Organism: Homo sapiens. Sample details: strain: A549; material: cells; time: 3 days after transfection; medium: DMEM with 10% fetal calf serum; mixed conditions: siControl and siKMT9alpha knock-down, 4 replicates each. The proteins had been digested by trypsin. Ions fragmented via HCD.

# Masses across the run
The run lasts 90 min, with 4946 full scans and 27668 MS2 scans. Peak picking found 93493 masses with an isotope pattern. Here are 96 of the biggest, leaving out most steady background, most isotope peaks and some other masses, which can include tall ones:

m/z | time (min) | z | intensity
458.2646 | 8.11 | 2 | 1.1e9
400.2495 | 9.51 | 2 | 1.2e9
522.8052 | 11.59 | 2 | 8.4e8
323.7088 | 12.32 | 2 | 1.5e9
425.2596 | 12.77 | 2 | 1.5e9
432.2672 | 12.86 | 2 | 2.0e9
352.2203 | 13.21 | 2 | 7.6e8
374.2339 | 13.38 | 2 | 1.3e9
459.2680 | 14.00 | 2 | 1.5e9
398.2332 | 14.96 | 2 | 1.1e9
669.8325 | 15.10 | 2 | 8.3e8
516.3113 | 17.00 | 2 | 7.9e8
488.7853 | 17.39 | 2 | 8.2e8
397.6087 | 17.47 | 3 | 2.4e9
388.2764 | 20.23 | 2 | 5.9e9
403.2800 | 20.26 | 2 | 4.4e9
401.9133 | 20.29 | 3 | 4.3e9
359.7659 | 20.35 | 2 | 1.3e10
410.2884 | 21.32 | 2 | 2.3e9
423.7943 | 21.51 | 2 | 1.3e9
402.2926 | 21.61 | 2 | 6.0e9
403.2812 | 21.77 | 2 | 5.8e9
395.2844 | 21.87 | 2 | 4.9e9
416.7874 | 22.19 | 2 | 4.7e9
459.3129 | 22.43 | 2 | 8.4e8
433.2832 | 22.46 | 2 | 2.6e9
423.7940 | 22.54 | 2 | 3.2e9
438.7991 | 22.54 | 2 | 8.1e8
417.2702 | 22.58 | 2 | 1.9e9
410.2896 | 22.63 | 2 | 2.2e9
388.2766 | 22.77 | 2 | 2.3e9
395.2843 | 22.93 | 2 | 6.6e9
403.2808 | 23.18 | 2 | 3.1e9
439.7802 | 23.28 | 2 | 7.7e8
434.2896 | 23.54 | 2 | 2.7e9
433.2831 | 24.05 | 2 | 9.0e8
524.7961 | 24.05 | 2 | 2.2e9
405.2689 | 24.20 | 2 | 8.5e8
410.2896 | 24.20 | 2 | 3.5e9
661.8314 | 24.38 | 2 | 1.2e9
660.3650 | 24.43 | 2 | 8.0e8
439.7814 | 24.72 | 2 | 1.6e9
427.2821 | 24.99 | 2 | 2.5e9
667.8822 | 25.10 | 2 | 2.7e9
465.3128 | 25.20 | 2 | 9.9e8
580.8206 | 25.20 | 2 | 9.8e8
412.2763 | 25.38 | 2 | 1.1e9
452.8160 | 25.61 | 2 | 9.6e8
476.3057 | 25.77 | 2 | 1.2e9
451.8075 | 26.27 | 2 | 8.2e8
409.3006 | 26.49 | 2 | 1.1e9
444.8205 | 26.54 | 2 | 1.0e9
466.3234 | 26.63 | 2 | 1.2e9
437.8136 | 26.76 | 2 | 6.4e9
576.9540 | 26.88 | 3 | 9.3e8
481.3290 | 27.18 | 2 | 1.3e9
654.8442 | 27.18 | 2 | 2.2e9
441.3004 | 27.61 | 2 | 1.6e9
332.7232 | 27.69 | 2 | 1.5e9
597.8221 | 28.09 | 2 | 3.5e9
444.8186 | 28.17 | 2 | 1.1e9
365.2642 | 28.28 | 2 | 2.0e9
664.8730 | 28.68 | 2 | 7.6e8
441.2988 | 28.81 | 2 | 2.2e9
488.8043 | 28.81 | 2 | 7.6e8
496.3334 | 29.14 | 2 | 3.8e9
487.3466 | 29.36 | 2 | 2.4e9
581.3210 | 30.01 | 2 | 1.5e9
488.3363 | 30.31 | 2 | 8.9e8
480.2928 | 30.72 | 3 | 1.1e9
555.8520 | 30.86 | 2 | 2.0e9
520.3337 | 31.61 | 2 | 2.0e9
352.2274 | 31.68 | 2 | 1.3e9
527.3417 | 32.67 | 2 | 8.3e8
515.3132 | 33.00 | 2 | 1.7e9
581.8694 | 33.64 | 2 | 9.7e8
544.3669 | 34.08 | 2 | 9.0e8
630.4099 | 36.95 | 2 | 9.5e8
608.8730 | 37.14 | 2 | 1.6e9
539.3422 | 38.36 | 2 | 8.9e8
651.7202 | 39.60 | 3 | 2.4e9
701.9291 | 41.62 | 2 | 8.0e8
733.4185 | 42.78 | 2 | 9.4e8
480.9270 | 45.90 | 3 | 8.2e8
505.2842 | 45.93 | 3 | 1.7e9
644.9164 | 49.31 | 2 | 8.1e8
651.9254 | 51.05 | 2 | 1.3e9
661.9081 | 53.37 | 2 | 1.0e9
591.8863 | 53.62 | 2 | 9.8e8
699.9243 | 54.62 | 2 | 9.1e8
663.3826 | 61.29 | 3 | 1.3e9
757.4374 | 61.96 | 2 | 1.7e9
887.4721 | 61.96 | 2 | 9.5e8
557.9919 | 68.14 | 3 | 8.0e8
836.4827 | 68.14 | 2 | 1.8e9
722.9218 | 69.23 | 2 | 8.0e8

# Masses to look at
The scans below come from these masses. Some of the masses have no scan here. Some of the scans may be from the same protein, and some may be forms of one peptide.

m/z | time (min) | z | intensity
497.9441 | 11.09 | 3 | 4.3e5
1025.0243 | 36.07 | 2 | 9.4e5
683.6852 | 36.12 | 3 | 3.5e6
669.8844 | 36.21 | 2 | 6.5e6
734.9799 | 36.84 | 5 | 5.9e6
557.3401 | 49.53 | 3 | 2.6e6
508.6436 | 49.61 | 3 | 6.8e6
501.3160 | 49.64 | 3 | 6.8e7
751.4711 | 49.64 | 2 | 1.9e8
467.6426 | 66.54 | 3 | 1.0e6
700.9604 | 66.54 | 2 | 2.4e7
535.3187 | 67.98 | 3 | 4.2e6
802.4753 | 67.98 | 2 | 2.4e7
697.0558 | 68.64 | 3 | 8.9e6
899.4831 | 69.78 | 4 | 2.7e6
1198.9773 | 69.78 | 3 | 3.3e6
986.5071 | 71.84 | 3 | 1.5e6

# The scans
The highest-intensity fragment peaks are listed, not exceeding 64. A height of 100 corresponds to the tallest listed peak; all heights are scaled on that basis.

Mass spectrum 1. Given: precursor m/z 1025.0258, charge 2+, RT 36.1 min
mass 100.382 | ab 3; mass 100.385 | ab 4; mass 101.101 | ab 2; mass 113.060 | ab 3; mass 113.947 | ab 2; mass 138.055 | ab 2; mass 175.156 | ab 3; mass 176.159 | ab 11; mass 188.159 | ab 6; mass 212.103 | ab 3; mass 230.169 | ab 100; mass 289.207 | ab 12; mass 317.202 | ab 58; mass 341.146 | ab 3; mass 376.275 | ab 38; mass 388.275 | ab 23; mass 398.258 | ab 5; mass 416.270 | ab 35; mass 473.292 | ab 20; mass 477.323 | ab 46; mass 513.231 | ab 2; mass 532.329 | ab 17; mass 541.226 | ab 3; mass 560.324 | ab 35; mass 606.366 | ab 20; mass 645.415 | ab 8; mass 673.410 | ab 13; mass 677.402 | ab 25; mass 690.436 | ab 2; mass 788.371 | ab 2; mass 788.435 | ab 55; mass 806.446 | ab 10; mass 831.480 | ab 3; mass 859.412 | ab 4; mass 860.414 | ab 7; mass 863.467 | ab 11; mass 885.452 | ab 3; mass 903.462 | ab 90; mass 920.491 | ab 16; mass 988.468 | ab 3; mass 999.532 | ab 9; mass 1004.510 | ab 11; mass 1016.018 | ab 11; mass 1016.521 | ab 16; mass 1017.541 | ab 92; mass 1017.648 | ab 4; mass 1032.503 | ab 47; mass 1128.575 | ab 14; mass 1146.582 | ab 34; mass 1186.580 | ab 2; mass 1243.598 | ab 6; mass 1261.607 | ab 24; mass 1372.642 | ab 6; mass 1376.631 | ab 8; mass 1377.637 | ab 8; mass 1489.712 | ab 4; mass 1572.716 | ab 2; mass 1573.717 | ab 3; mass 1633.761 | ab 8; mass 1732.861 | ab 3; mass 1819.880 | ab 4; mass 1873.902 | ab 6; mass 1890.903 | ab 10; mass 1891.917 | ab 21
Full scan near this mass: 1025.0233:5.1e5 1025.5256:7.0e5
Marked peaks: 212.103: int. PGG | 230.169: intact tag | 289.207: a1 | 317.202: b1 | 341.146: int. EPGG | 376.275: y1 | 388.275: a2 | 398.258: b2-H2O | 416.270: b2 | 473.292: b3 | 477.323: y2 | 532.329: a4 | 541.226: int. PGGEAE | 560.324: b4 | 606.366: y3 | 645.415: a5 | 673.410: b5 | 677.402: y4 | 788.435: b6 | 806.446: y5 | 863.467: y6 | 885.452: b7-H2O | 903.462: b7 | 920.491: y7 | 999.532: y8-H2O | 1004.510: a8 | 1016.018: precursor-H2O++ | 1016.521: precursor-H2O++ M+1 | 1017.541: y8 | 1032.503: b8 | 1128.575: y9-H2O | 1146.582: y9 | 1186.580: b10 | 1243.598: b11 | 1261.607: y10 | 1372.642: b12 | 1376.631: y11 | 1377.637: y11 M+1 | 1489.712: y12 | 1572.716: b14 | 1573.717: b14 M+1 | 1633.761: y14
Matches:
1. [+229.1629]-SVGSLDDEPGGEAETK[+229.1629] (prob. 99%)
From: Elongation factor Ts, mitochondrial (TSFM, P43897)

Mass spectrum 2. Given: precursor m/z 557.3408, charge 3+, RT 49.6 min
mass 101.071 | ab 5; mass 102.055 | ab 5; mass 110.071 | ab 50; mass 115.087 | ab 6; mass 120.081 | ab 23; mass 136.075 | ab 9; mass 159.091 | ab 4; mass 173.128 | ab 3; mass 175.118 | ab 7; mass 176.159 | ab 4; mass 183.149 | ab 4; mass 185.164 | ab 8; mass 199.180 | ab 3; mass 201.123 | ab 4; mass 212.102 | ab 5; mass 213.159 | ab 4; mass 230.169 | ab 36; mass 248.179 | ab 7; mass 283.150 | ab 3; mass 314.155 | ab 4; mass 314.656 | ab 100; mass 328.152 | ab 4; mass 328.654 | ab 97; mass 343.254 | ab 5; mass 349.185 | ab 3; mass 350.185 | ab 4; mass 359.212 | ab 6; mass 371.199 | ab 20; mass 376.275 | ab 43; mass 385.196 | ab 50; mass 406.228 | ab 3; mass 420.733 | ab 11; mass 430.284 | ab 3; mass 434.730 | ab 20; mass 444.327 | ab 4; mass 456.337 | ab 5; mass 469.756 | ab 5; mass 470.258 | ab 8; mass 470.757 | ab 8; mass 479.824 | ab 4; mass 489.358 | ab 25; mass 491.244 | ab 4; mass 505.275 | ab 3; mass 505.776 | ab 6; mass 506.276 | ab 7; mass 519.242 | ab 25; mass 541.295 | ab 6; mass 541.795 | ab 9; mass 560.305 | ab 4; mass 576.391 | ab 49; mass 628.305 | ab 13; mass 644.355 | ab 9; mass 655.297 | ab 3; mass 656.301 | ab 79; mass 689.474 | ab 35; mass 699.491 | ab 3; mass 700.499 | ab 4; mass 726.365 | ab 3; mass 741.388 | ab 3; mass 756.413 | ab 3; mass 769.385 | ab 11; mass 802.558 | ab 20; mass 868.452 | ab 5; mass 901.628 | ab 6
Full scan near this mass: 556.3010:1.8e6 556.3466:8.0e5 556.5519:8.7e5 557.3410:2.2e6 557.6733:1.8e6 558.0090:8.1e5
Marked peaks: 102.055: imm. E | 110.071: imm. H | 173.128: int. LS-CO | 185.164: int. LV-CO | 201.123: int. LS | 213.159: int. LV | 230.169: intact tag | 328.654: b3++ | 359.212: b1 | 376.275: y1 | 385.196: b4++ | 434.730: b5++ | 489.358: y2 | 491.244: a2 | 519.242: b2 | 576.391: y3 | 628.305: a3 | 656.301: b3 | 689.474: y4 | 741.388: a4 | 769.385: b4 | 802.558: y5 | 868.452: b5 | 901.628: y6
Matches:
1. [+229.1629]-EC[+57.0215]HLVILSLK[+229.1629] (prob. 99%)
From: Nucleolus and neural progenitor protein (NEPRO, Q6NW34)

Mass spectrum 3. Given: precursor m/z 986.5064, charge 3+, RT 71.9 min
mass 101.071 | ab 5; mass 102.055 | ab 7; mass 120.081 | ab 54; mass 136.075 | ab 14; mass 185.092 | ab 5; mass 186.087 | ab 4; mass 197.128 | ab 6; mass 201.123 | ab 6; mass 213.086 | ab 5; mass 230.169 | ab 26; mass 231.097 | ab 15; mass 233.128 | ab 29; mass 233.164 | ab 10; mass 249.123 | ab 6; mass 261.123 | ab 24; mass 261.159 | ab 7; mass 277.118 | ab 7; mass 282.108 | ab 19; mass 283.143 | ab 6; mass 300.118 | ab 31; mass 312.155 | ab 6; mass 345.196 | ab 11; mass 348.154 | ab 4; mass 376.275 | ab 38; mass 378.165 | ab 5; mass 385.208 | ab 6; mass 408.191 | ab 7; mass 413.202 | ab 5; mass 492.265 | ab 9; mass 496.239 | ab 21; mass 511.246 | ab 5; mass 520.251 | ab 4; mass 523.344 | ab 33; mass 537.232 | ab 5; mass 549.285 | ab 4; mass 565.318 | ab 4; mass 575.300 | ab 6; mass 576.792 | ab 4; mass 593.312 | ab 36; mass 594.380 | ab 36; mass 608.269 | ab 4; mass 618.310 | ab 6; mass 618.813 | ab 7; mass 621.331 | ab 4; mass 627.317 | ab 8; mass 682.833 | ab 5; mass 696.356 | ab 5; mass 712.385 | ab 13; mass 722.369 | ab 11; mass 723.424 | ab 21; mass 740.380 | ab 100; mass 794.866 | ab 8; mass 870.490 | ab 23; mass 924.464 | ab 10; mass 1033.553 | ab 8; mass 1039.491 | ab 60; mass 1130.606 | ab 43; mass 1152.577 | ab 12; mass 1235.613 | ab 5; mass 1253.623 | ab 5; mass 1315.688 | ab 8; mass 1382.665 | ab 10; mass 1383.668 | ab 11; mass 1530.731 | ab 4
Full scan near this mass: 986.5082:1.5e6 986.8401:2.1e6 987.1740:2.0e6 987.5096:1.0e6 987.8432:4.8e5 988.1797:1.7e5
Marked peaks: 101.071: imm. Q | 102.055: imm. E | 120.081: imm. F | 136.075: imm. Y | 185.092: int. PS | 186.087: int. GQ | 213.086: int. TE-H2O | 230.169: intact tag | 231.097: int. TE | 233.128: int. PY-CO | 233.164: int. FL-CO | 249.123: int. FT | 261.123: int. PY | 261.159: int. FL | 277.118: int. EF | 282.108: int. PSD-H2O | 300.118: int. PSD | 345.196: b1 | 348.154: int. FEA | 376.275: y1 | 378.165: int. TEF | 408.191: int. PYF | 413.202: int. PSDI | 492.265: b2 | 523.344: y2 | 537.232: int. PYFE | 565.318: a3 | 575.300: b3-H2O | 593.312: b3 | 594.380: y3 | 608.269: int. PYFEA | 712.385: a4 | 722.369: b4-H2O | 723.424: y4 | 740.380: b4 | 870.490: y5 | 924.464: b6 | 1033.553: y6 | 1039.491: b7 | 1130.606: y7 | 1152.577: b8 | 1235.613: b9-H2O | 1253.623: b9 | 1315.688: y9 | 1382.665: b10 | 1383.668: b10 M+1
Matches:
1. [+229.1629]-DFTFPSDITEFLGQPYFEAFK[+229.1629] (prob. 99%)
From: Nucleolus and neural progenitor protein (NEPRO, Q6NW34)

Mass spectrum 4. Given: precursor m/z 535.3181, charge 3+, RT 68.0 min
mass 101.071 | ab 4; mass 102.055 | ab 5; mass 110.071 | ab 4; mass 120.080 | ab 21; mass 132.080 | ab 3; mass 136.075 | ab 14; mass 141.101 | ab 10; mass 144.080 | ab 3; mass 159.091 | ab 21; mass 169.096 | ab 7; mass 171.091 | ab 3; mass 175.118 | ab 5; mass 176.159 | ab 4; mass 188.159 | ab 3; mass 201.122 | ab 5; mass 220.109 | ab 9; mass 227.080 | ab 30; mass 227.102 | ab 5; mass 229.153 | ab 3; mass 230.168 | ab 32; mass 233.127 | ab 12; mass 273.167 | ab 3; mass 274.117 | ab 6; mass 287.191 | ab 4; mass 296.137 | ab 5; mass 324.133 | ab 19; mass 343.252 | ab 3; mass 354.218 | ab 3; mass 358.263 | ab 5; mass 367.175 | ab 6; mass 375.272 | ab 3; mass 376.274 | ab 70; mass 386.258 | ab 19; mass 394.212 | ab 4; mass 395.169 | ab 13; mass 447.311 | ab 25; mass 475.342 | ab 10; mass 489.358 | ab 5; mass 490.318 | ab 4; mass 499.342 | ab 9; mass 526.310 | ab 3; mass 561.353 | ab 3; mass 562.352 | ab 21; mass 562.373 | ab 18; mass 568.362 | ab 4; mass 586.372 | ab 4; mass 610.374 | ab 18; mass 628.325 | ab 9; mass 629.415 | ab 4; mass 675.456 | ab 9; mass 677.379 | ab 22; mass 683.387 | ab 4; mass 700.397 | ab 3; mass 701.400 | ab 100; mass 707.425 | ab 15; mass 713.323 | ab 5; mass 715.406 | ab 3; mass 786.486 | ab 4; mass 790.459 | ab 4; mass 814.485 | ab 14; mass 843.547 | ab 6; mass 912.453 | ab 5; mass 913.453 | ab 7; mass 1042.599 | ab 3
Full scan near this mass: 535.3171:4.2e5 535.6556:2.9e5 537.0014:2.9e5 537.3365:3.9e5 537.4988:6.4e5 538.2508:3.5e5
Marked peaks: 159.091: imm. W | 201.122: int. IS | 230.168: intact tag | 273.167: y2-NH3++ | 287.191: b1 | 358.263: a2 | 376.274: y1 | 386.258: b2 | 499.342: b3 | 562.352: y2 | 568.362: b4-H2O | 586.372: b4 | 677.379: y3 | 683.387: b5-H2O | 701.400: b5 | 786.486: a6 | 790.459: y4 | 814.485: b6 | 1042.599: b8
Matches:
1. [+229.1629]-GVISDILDWK[+229.1629] (prob. 99%)
From: Acetyl-CoA carboxylase 1 (ACACA, Q13085)

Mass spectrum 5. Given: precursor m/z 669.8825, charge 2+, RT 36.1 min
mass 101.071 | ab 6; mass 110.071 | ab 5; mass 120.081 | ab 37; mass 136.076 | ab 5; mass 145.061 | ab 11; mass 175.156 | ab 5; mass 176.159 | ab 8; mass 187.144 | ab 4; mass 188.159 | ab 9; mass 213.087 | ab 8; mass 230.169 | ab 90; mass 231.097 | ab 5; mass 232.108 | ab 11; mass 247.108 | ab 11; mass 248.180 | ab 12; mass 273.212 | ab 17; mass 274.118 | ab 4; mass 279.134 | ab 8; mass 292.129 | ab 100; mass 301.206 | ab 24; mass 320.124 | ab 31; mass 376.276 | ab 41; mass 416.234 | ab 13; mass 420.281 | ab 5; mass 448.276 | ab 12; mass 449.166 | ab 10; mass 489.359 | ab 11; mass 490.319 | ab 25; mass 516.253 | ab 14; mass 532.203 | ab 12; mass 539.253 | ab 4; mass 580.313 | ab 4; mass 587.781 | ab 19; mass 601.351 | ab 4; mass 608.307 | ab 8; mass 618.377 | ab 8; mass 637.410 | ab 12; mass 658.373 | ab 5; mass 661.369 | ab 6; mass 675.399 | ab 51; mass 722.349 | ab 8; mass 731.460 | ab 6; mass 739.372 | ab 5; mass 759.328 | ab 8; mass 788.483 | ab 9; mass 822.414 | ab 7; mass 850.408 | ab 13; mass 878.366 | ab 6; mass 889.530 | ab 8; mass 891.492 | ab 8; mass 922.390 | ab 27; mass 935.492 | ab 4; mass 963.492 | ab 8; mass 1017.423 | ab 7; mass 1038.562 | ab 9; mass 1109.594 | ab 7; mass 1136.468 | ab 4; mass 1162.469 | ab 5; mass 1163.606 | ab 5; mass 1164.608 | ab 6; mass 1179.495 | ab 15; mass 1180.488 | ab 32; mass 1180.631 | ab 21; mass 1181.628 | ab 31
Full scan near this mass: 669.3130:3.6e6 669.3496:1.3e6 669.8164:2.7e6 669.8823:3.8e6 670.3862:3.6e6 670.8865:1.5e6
Marked peaks: 101.071: imm. Q | 120.081: imm. F | 230.169: intact tag | 273.212: a1 | 301.206: b1 | 376.276: y1 | 420.281: a2 | 448.276: b2 | 489.359: y2 | 580.313: a3 | 608.307: b3 | 661.369: precursor-NH3++ | 722.349: b4 | 731.460: y4 | 822.414: a5 | 850.408: b5 | 891.492: y5 | 935.492: a6 | 963.492: b6 | 1038.562: y6
Matches:
1. [+229.1629]-AFC[+57.0215]NQLK[+229.1629] (prob. 99%)
From: Nucleolus and neural progenitor protein (NEPRO, Q6NW34)

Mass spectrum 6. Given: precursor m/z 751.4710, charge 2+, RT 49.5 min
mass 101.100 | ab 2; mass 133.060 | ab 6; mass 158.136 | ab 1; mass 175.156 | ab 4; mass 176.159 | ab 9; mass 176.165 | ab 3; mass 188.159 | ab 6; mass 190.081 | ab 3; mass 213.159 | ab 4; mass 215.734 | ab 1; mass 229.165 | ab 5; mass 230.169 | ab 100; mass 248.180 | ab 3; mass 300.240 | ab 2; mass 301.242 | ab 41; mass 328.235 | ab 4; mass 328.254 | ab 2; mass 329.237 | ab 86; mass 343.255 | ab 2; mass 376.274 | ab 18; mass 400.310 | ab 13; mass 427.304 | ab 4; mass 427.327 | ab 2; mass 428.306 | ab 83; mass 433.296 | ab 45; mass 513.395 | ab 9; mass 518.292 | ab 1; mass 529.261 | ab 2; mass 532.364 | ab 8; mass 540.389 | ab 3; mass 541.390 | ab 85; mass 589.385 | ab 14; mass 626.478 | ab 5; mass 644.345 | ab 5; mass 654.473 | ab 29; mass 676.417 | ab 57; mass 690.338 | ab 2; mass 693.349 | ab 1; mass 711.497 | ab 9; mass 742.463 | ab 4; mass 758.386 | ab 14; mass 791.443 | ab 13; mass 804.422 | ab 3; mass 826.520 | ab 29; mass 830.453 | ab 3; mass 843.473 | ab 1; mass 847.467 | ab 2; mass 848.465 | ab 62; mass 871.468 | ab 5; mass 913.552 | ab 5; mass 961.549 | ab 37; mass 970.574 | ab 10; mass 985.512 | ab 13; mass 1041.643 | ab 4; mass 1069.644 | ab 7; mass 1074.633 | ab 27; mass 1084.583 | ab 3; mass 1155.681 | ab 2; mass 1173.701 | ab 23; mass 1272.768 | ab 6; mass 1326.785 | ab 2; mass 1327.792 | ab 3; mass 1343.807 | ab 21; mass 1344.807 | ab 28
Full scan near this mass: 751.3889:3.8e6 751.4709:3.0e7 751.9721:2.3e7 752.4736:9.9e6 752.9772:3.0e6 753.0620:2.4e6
Marked peaks: 213.159: int. VL | 230.169: intact tag | 301.242: a1 | 329.237: b1 | 376.274: y1 | 400.310: a2 | 428.306: b2 | 433.296: y2 | 513.395: a3 | 532.364: y3 | 541.390: b3 | 589.385: y4 | 626.478: a4 | 654.473: b4 | 676.417: y5 | 711.497: b5 | 742.463: precursor-H2O++ | 791.443: y6 | 826.520: b6 | 830.453: y7-H2O | 848.465: y7 | 913.552: b7 | 961.549: y8 | 970.574: b8 | 1041.643: a9 | 1069.644: b9 | 1074.633: y9 | 1155.681: y10-H2O | 1173.701: y10
Matches:
1. [+229.1629]-VVLIGDSGVGK[+229.1629] (prob. 99%)
From: Ras-related protein Rab-11B (RAB11B, Q15907) (or a close relative)

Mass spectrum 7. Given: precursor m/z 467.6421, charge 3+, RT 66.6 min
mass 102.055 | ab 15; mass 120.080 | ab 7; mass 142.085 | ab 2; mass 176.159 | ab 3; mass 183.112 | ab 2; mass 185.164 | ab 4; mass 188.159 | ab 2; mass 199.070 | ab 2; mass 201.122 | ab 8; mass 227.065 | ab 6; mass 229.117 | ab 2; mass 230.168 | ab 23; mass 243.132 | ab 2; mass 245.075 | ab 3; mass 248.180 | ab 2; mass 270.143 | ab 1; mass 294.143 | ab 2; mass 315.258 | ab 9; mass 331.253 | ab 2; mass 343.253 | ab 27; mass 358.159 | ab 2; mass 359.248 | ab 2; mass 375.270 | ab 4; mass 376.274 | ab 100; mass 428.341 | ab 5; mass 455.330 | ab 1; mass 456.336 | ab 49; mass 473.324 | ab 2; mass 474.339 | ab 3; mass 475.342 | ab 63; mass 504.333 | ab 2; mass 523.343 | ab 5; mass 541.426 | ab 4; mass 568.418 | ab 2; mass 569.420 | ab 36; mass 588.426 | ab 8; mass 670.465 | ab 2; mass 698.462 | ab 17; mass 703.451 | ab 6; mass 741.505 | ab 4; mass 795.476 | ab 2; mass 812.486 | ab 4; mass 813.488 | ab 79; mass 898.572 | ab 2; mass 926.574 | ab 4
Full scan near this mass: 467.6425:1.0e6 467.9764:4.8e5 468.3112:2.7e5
Marked peaks: 102.055: imm. E | 201.122: int. DL-CO | 227.065: int. ED-H2O | 229.117: int. DL | 230.168: intact tag | 243.132: int. LE | 245.075: int. ED | 315.258: a1 | 343.253: b1 | 358.159: int. LED | 359.248: y1-NH3 | 376.274: y1 | 428.341: a2 | 456.336: b2 | 475.342: y2 | 541.426: a3 | 569.420: b3 | 588.426: y3 | 670.465: a4 | 698.462: b4 | 703.451: y4 | 795.476: b5-H2O | 813.488: b5 | 898.572: a6 | 926.574: b6
Matches:
1. [+229.1629]-LLLEDLVK[+229.1629] (prob. 99%)
From: Acetyl-CoA carboxylase 1 (ACACA, Q13085)

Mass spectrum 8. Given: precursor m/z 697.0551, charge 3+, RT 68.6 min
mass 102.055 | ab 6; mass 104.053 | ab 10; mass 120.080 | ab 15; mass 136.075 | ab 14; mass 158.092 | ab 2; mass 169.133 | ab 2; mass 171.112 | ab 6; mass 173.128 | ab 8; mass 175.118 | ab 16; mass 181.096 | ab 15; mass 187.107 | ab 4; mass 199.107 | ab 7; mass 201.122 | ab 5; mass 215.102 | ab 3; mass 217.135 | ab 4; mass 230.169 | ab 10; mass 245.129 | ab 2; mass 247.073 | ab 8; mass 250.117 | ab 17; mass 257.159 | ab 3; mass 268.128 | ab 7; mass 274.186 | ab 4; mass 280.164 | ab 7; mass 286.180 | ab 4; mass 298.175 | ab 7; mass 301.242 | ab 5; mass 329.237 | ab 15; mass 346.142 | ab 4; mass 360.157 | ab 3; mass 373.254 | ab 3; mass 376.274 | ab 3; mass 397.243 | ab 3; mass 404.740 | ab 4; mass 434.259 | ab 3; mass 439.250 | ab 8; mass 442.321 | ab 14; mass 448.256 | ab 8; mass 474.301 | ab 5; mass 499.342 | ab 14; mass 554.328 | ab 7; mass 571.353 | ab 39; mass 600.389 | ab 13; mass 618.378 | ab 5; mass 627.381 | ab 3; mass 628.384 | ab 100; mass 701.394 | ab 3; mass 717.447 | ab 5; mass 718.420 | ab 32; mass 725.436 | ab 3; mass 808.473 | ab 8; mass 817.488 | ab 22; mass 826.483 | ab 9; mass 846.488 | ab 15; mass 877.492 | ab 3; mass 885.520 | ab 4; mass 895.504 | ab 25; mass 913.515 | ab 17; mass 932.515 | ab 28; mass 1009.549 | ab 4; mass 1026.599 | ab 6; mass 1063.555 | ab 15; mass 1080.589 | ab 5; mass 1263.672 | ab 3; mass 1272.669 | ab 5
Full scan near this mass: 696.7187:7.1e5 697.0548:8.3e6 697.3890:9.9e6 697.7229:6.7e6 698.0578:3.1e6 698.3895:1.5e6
Marked peaks: 102.055: imm. E | 104.053: imm. M | 120.080: imm. F | 158.092: y1-NH3 | 171.112: int. IG | 173.128: int. SL-CO | 175.118: y1 | 181.096: int. PT-H2O | 187.107: int. DV-CO | 199.107: int. PT | 201.122: int. SL | 215.102: int. DV | 217.135: int. LM-CO | 230.169: intact tag | 245.129: int. LM | 247.073: int. MD | 257.159: y2-NH3 | 274.186: y2 | 280.164: int. PTV-H2O | 286.180: y5++ | 298.175: int. PTV | 301.242: a1 | 329.237: b1 | 346.142: int. MDV | 360.157: int. LMD | 373.254: y3 | 397.243: int. PTVV | 442.321: b2 | 474.301: y4 | 499.342: b3 | 554.328: y5-NH3 | 571.353: y5 | 600.389: a4 | 628.384: b4 | 701.394: y6-NH3 | 718.420: y6 | 725.436: b5 | 808.473: b6-H2O | 817.488: y7 | 826.483: b6 | 885.520: a7 | 895.504: b7-H2O | 913.515: b7 | 932.515: y8 | 1026.599: b8 | 1063.555: y9 | 1263.672: y11 | 1272.669: b10
Matches:
1. [+229.1629]-VIGEPTSLMDVFPTVVR (prob. 99%)
From: Arylsulfatase L (ARSL, P51690)

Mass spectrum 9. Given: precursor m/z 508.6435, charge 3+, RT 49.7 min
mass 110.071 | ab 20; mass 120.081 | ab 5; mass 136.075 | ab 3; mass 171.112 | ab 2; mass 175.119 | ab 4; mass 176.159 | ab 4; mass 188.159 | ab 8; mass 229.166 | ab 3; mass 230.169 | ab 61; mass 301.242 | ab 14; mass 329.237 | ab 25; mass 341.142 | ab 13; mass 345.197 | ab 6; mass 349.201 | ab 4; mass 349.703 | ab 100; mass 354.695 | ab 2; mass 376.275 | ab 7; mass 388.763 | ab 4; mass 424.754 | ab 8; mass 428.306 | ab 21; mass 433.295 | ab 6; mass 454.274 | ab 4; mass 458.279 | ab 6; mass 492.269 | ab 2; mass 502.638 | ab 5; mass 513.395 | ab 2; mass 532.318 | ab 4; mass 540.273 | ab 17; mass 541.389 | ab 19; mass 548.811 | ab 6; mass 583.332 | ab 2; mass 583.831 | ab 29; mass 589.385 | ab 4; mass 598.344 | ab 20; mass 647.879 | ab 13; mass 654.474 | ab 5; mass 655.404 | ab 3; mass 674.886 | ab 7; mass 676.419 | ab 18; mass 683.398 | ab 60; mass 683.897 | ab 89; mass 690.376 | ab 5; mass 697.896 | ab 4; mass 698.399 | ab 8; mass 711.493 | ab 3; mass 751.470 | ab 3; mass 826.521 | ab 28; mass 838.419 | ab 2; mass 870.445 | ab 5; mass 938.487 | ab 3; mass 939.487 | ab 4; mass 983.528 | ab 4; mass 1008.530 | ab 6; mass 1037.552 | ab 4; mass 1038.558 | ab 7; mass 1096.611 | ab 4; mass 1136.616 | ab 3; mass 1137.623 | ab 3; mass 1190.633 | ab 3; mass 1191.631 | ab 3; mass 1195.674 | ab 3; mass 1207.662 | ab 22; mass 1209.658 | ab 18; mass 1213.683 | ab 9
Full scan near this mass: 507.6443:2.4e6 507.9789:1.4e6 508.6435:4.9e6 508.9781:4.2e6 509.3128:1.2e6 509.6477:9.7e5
Marked peaks: none made
Matches: none found

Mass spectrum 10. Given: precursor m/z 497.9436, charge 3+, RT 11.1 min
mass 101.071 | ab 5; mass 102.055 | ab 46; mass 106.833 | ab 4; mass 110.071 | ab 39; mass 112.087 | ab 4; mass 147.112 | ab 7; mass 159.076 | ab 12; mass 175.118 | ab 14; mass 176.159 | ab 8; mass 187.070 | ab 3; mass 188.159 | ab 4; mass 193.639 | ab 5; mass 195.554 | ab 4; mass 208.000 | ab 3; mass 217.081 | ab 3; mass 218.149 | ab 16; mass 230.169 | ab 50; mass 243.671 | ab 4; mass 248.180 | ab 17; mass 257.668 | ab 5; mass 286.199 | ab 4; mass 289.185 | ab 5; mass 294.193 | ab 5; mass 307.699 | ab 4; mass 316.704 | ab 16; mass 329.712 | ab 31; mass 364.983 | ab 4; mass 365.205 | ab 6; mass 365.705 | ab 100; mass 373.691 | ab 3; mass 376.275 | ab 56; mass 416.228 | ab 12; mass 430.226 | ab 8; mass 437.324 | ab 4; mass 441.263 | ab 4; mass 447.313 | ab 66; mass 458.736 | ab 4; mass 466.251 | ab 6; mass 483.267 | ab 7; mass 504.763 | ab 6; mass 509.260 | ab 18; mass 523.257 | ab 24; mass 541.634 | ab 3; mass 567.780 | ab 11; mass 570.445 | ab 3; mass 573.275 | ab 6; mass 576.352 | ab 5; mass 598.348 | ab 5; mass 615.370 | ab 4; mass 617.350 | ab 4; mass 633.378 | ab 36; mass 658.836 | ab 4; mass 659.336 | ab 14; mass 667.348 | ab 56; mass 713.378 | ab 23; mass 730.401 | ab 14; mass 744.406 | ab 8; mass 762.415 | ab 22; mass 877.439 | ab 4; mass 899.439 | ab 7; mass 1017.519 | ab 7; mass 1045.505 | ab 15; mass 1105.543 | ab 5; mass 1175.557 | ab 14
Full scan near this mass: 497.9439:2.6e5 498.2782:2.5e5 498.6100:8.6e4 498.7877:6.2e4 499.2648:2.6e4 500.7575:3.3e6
Marked peaks: 101.071: imm. Q | 102.055: imm. E | 112.087: imm. R-NH3 | 159.076: int. EG-CO | 187.070: int. EG | 193.639: b1++ | 217.081: int. TD | 230.169: intact tag | 257.668: b2++ | 365.705: b4++ | 376.275: y1 | 430.226: b5++ | 447.313: y2 | 458.736: b6++ | 523.257: b7++ | 576.352: y3 | 598.348: b3-NH3 | 615.370: b3 | 633.378: y4 | 713.378: b4-NH3 | 730.401: b4 | 744.406: y5-H2O | 762.415: y5 | 877.439: y6 | 899.439: b6-NH3 | 1017.519: a7 | 1045.505: b7
Matches:
1. [+229.1629]-RQTDEGEAK[+229.1629] (prob. 99%)
From: Calpain-15 (CAPN15, O75808)

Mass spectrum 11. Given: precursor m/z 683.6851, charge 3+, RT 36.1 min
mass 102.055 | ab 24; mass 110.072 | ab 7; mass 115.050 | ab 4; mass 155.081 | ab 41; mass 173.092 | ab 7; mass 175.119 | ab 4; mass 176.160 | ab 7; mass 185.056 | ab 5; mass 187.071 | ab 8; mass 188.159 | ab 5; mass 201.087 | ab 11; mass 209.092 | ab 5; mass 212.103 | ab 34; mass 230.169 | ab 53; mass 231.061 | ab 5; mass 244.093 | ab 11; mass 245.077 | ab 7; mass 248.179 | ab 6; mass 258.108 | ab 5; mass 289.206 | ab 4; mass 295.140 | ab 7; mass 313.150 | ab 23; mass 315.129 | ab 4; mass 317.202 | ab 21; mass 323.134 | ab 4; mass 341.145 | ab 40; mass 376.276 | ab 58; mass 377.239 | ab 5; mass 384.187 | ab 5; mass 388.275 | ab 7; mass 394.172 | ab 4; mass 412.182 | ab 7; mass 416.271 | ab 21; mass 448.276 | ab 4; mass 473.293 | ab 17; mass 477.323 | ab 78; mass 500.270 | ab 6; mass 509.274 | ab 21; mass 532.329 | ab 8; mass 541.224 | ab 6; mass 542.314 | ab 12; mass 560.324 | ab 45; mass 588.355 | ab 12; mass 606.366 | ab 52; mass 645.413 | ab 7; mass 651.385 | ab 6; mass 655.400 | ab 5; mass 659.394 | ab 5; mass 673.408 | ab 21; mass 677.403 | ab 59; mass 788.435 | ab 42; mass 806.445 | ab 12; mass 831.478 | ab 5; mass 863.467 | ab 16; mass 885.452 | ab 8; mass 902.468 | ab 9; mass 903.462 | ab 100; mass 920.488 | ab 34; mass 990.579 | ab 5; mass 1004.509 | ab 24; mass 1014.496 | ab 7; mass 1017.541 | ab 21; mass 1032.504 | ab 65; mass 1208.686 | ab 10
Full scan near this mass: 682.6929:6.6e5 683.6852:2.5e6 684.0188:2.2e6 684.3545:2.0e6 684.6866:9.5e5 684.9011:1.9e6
Same neutral mass as scan 1, at another charge and at about the same time. Shared peaks include scan 1's y1, y2, y3, y4, y5, y6, y7 and y8.
Marked peaks: 102.055: imm. E | 115.050: int. GG | 155.081: int. PG | 173.092: int. EA-CO | 187.071: int. GE | 201.087: int. EA | 212.103: int. PGG | 230.169: intact tag | 231.061: int. DD | 244.093: int. GGE | 245.077: int. DE | 258.108: int. GEA | 289.206: a1 | 315.129: int. GGEA | 317.202: b1 | 341.145: int. EPGG | 376.276: y1 | 388.275: a2 | 412.182: int. PGGEA | 416.271: b2 | 473.293: b3 | 477.323: y2 | 500.270: y8-H2O++ | 509.274: y8++ | 532.329: a4 | 541.224: int. PGGEAE | 542.314: b4-H2O | 560.324: b4 | 588.355: y3-H2O | 606.366: y3 | 645.413: a5 | 655.400: b5-H2O | 659.394: y4-H2O | 673.408: b5 | 677.403: y4 | 788.435: b6 | 806.445: y5 | 863.467: y6 | 885.452: b7-H2O | 903.462: b7 | 920.488: y7 | 1004.509: a8 | 1014.496: b8-H2O | 1017.541: y8 | 1032.504: b8
Matches:
1. [+229.1629]-SVGSLDDEPGGEAETK[+229.1629] (prob. 99%)
From: Elongation factor Ts, mitochondrial (TSFM, P43897)

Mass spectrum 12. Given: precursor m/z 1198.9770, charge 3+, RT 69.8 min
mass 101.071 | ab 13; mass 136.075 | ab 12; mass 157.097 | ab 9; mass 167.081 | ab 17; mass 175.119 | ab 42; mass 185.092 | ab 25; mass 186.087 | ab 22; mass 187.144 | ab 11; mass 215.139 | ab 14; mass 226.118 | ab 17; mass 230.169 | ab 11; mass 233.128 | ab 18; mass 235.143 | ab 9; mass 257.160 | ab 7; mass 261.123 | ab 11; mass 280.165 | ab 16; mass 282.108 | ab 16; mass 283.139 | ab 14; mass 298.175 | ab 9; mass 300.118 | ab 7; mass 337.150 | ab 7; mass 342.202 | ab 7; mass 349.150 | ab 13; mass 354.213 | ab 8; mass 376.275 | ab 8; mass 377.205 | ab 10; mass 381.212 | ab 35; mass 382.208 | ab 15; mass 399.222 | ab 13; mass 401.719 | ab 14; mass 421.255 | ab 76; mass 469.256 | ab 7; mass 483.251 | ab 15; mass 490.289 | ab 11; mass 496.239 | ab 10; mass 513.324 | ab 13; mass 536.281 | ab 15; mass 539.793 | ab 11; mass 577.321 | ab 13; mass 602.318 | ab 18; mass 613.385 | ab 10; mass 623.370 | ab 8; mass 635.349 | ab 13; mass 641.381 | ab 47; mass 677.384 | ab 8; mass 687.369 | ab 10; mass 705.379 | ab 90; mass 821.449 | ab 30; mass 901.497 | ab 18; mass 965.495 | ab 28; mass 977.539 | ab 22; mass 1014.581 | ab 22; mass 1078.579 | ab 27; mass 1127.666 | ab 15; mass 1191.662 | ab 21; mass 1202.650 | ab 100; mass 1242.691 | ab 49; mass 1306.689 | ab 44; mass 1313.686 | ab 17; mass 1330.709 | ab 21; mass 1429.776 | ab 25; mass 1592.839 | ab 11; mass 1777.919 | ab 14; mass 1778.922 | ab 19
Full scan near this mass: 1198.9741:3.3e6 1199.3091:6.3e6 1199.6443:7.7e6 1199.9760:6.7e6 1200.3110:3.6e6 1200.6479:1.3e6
Marked peaks: 101.071: imm. Q | 136.075: imm. Y | 157.097: int. GV | 167.081: int. PS-H2O | 175.119: y1 | 185.092: int. PS | 186.087: int. GQ | 187.144: int. IT-CO | 215.139: int. IT | 226.118: int. QP | 230.169: intact tag | 233.128: int. PY-CO | 257.160: y2-NH3 | 261.123: int. PY | 280.165: int. PSI-H2O | 282.108: int. DPS-H2O | 283.139: int. PQG | 298.175: int. PSI | 300.118: int. DPS | 342.202: int. LLD | 349.150: int. GQY | 377.205: b1 | 382.208: int. PQGV | 399.222: int. PSIT | 421.255: y3 | 490.289: b2 | 513.324: b3-CH4SO | 536.281: y4 | 577.321: b3 | 602.318: int. PYLLD | 635.349: y5 | 641.381: b4-CH4SO | 677.384: a4 | 687.369: b4-H2O | 705.379: b4 | 821.449: y7 | 901.497: b6-CH4SO | 965.495: b6 | 977.539: y9 | 1014.581: b7-CH4SO | 1078.579: b7 | 1127.666: b8-CH4SO | 1191.662: b8 | 1202.650: y11 | 1242.691: b9-CH4SO | 1306.689: b9 | 1313.686: y12-NH3 | 1330.709: y12 | 1429.776: y13 | 1592.839: y14 | 1777.919: y16 | 1778.922: y16 M+1
Matches:
1. [+229.1629]-M[+15.9949]LSQPYLLDPSITLGQYVQPQGVSVVDFVR (prob. 99%)
From: Elongation factor Ts, mitochondrial (TSFM, P43897)

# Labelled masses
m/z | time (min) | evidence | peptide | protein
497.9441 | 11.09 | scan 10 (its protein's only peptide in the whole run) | [+229.1629]-RQTDEGEAK[+229.1629] | CAPN15 (rests on one peptide)
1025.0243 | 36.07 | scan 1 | [+229.1629]-SVGSLDDEPGGEAETK[+229.1629] | TSFM
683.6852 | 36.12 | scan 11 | [+229.1629]-SVGSLDDEPGGEAETK[+229.1629] | TSFM
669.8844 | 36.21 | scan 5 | [+229.1629]-AFC[+57.0215]NQLK[+229.1629] | NEPRO
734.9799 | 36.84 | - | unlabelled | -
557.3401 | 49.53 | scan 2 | [+229.1629]-EC[+57.0215]HLVILSLK[+229.1629] | NEPRO
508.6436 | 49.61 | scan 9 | unlabelled | -
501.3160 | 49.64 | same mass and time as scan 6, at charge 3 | [+229.1629]-VVLIGDSGVGK[+229.1629] | RAB11B (or a close relative)
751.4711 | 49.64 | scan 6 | [+229.1629]-VVLIGDSGVGK[+229.1629] | RAB11B (or a close relative)
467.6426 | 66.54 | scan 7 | [+229.1629]-LLLEDLVK[+229.1629] | ACACA
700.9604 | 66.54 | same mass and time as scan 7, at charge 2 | [+229.1629]-LLLEDLVK[+229.1629] | ACACA
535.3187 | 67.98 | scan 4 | [+229.1629]-GVISDILDWK[+229.1629] | ACACA
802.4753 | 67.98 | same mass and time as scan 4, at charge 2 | [+229.1629]-GVISDILDWK[+229.1629] | ACACA
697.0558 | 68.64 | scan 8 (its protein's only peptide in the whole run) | [+229.1629]-VIGEPTSLMDVFPTVVR | ARSL (rests on one peptide)
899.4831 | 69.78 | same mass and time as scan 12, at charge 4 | [+229.1629]-M[+15.9949]LSQPYLLDPSITLGQYVQPQGVSVVDFVR | TSFM
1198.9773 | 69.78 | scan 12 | [+229.1629]-M[+15.9949]LSQPYLLDPSITLGQYVQPQGVSVVDFVR | TSFM
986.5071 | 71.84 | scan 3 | [+229.1629]-DFTFPSDITEFLGQPYFEAFK[+229.1629] | NEPRO

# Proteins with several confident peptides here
- Scans 1, 11 and 12: 2 peptides of Elongation factor Ts, mitochondrial (TSFM, P43897). These scans cover residues 267-312 of its 325 residues.
- Scans 2, 3 and 5: 3 peptides of Nucleolus and neural progenitor protein (NEPRO, Q6NW34). These scans cover residues 45-54, 219-239 and 314-320 of its 567 residues.
- Scans 4 and 7: 2 peptides of Acetyl-CoA carboxylase 1 (ACACA, Q13085). These scans cover residues 2200-2209 and 2222-2229 of its 2346 residues.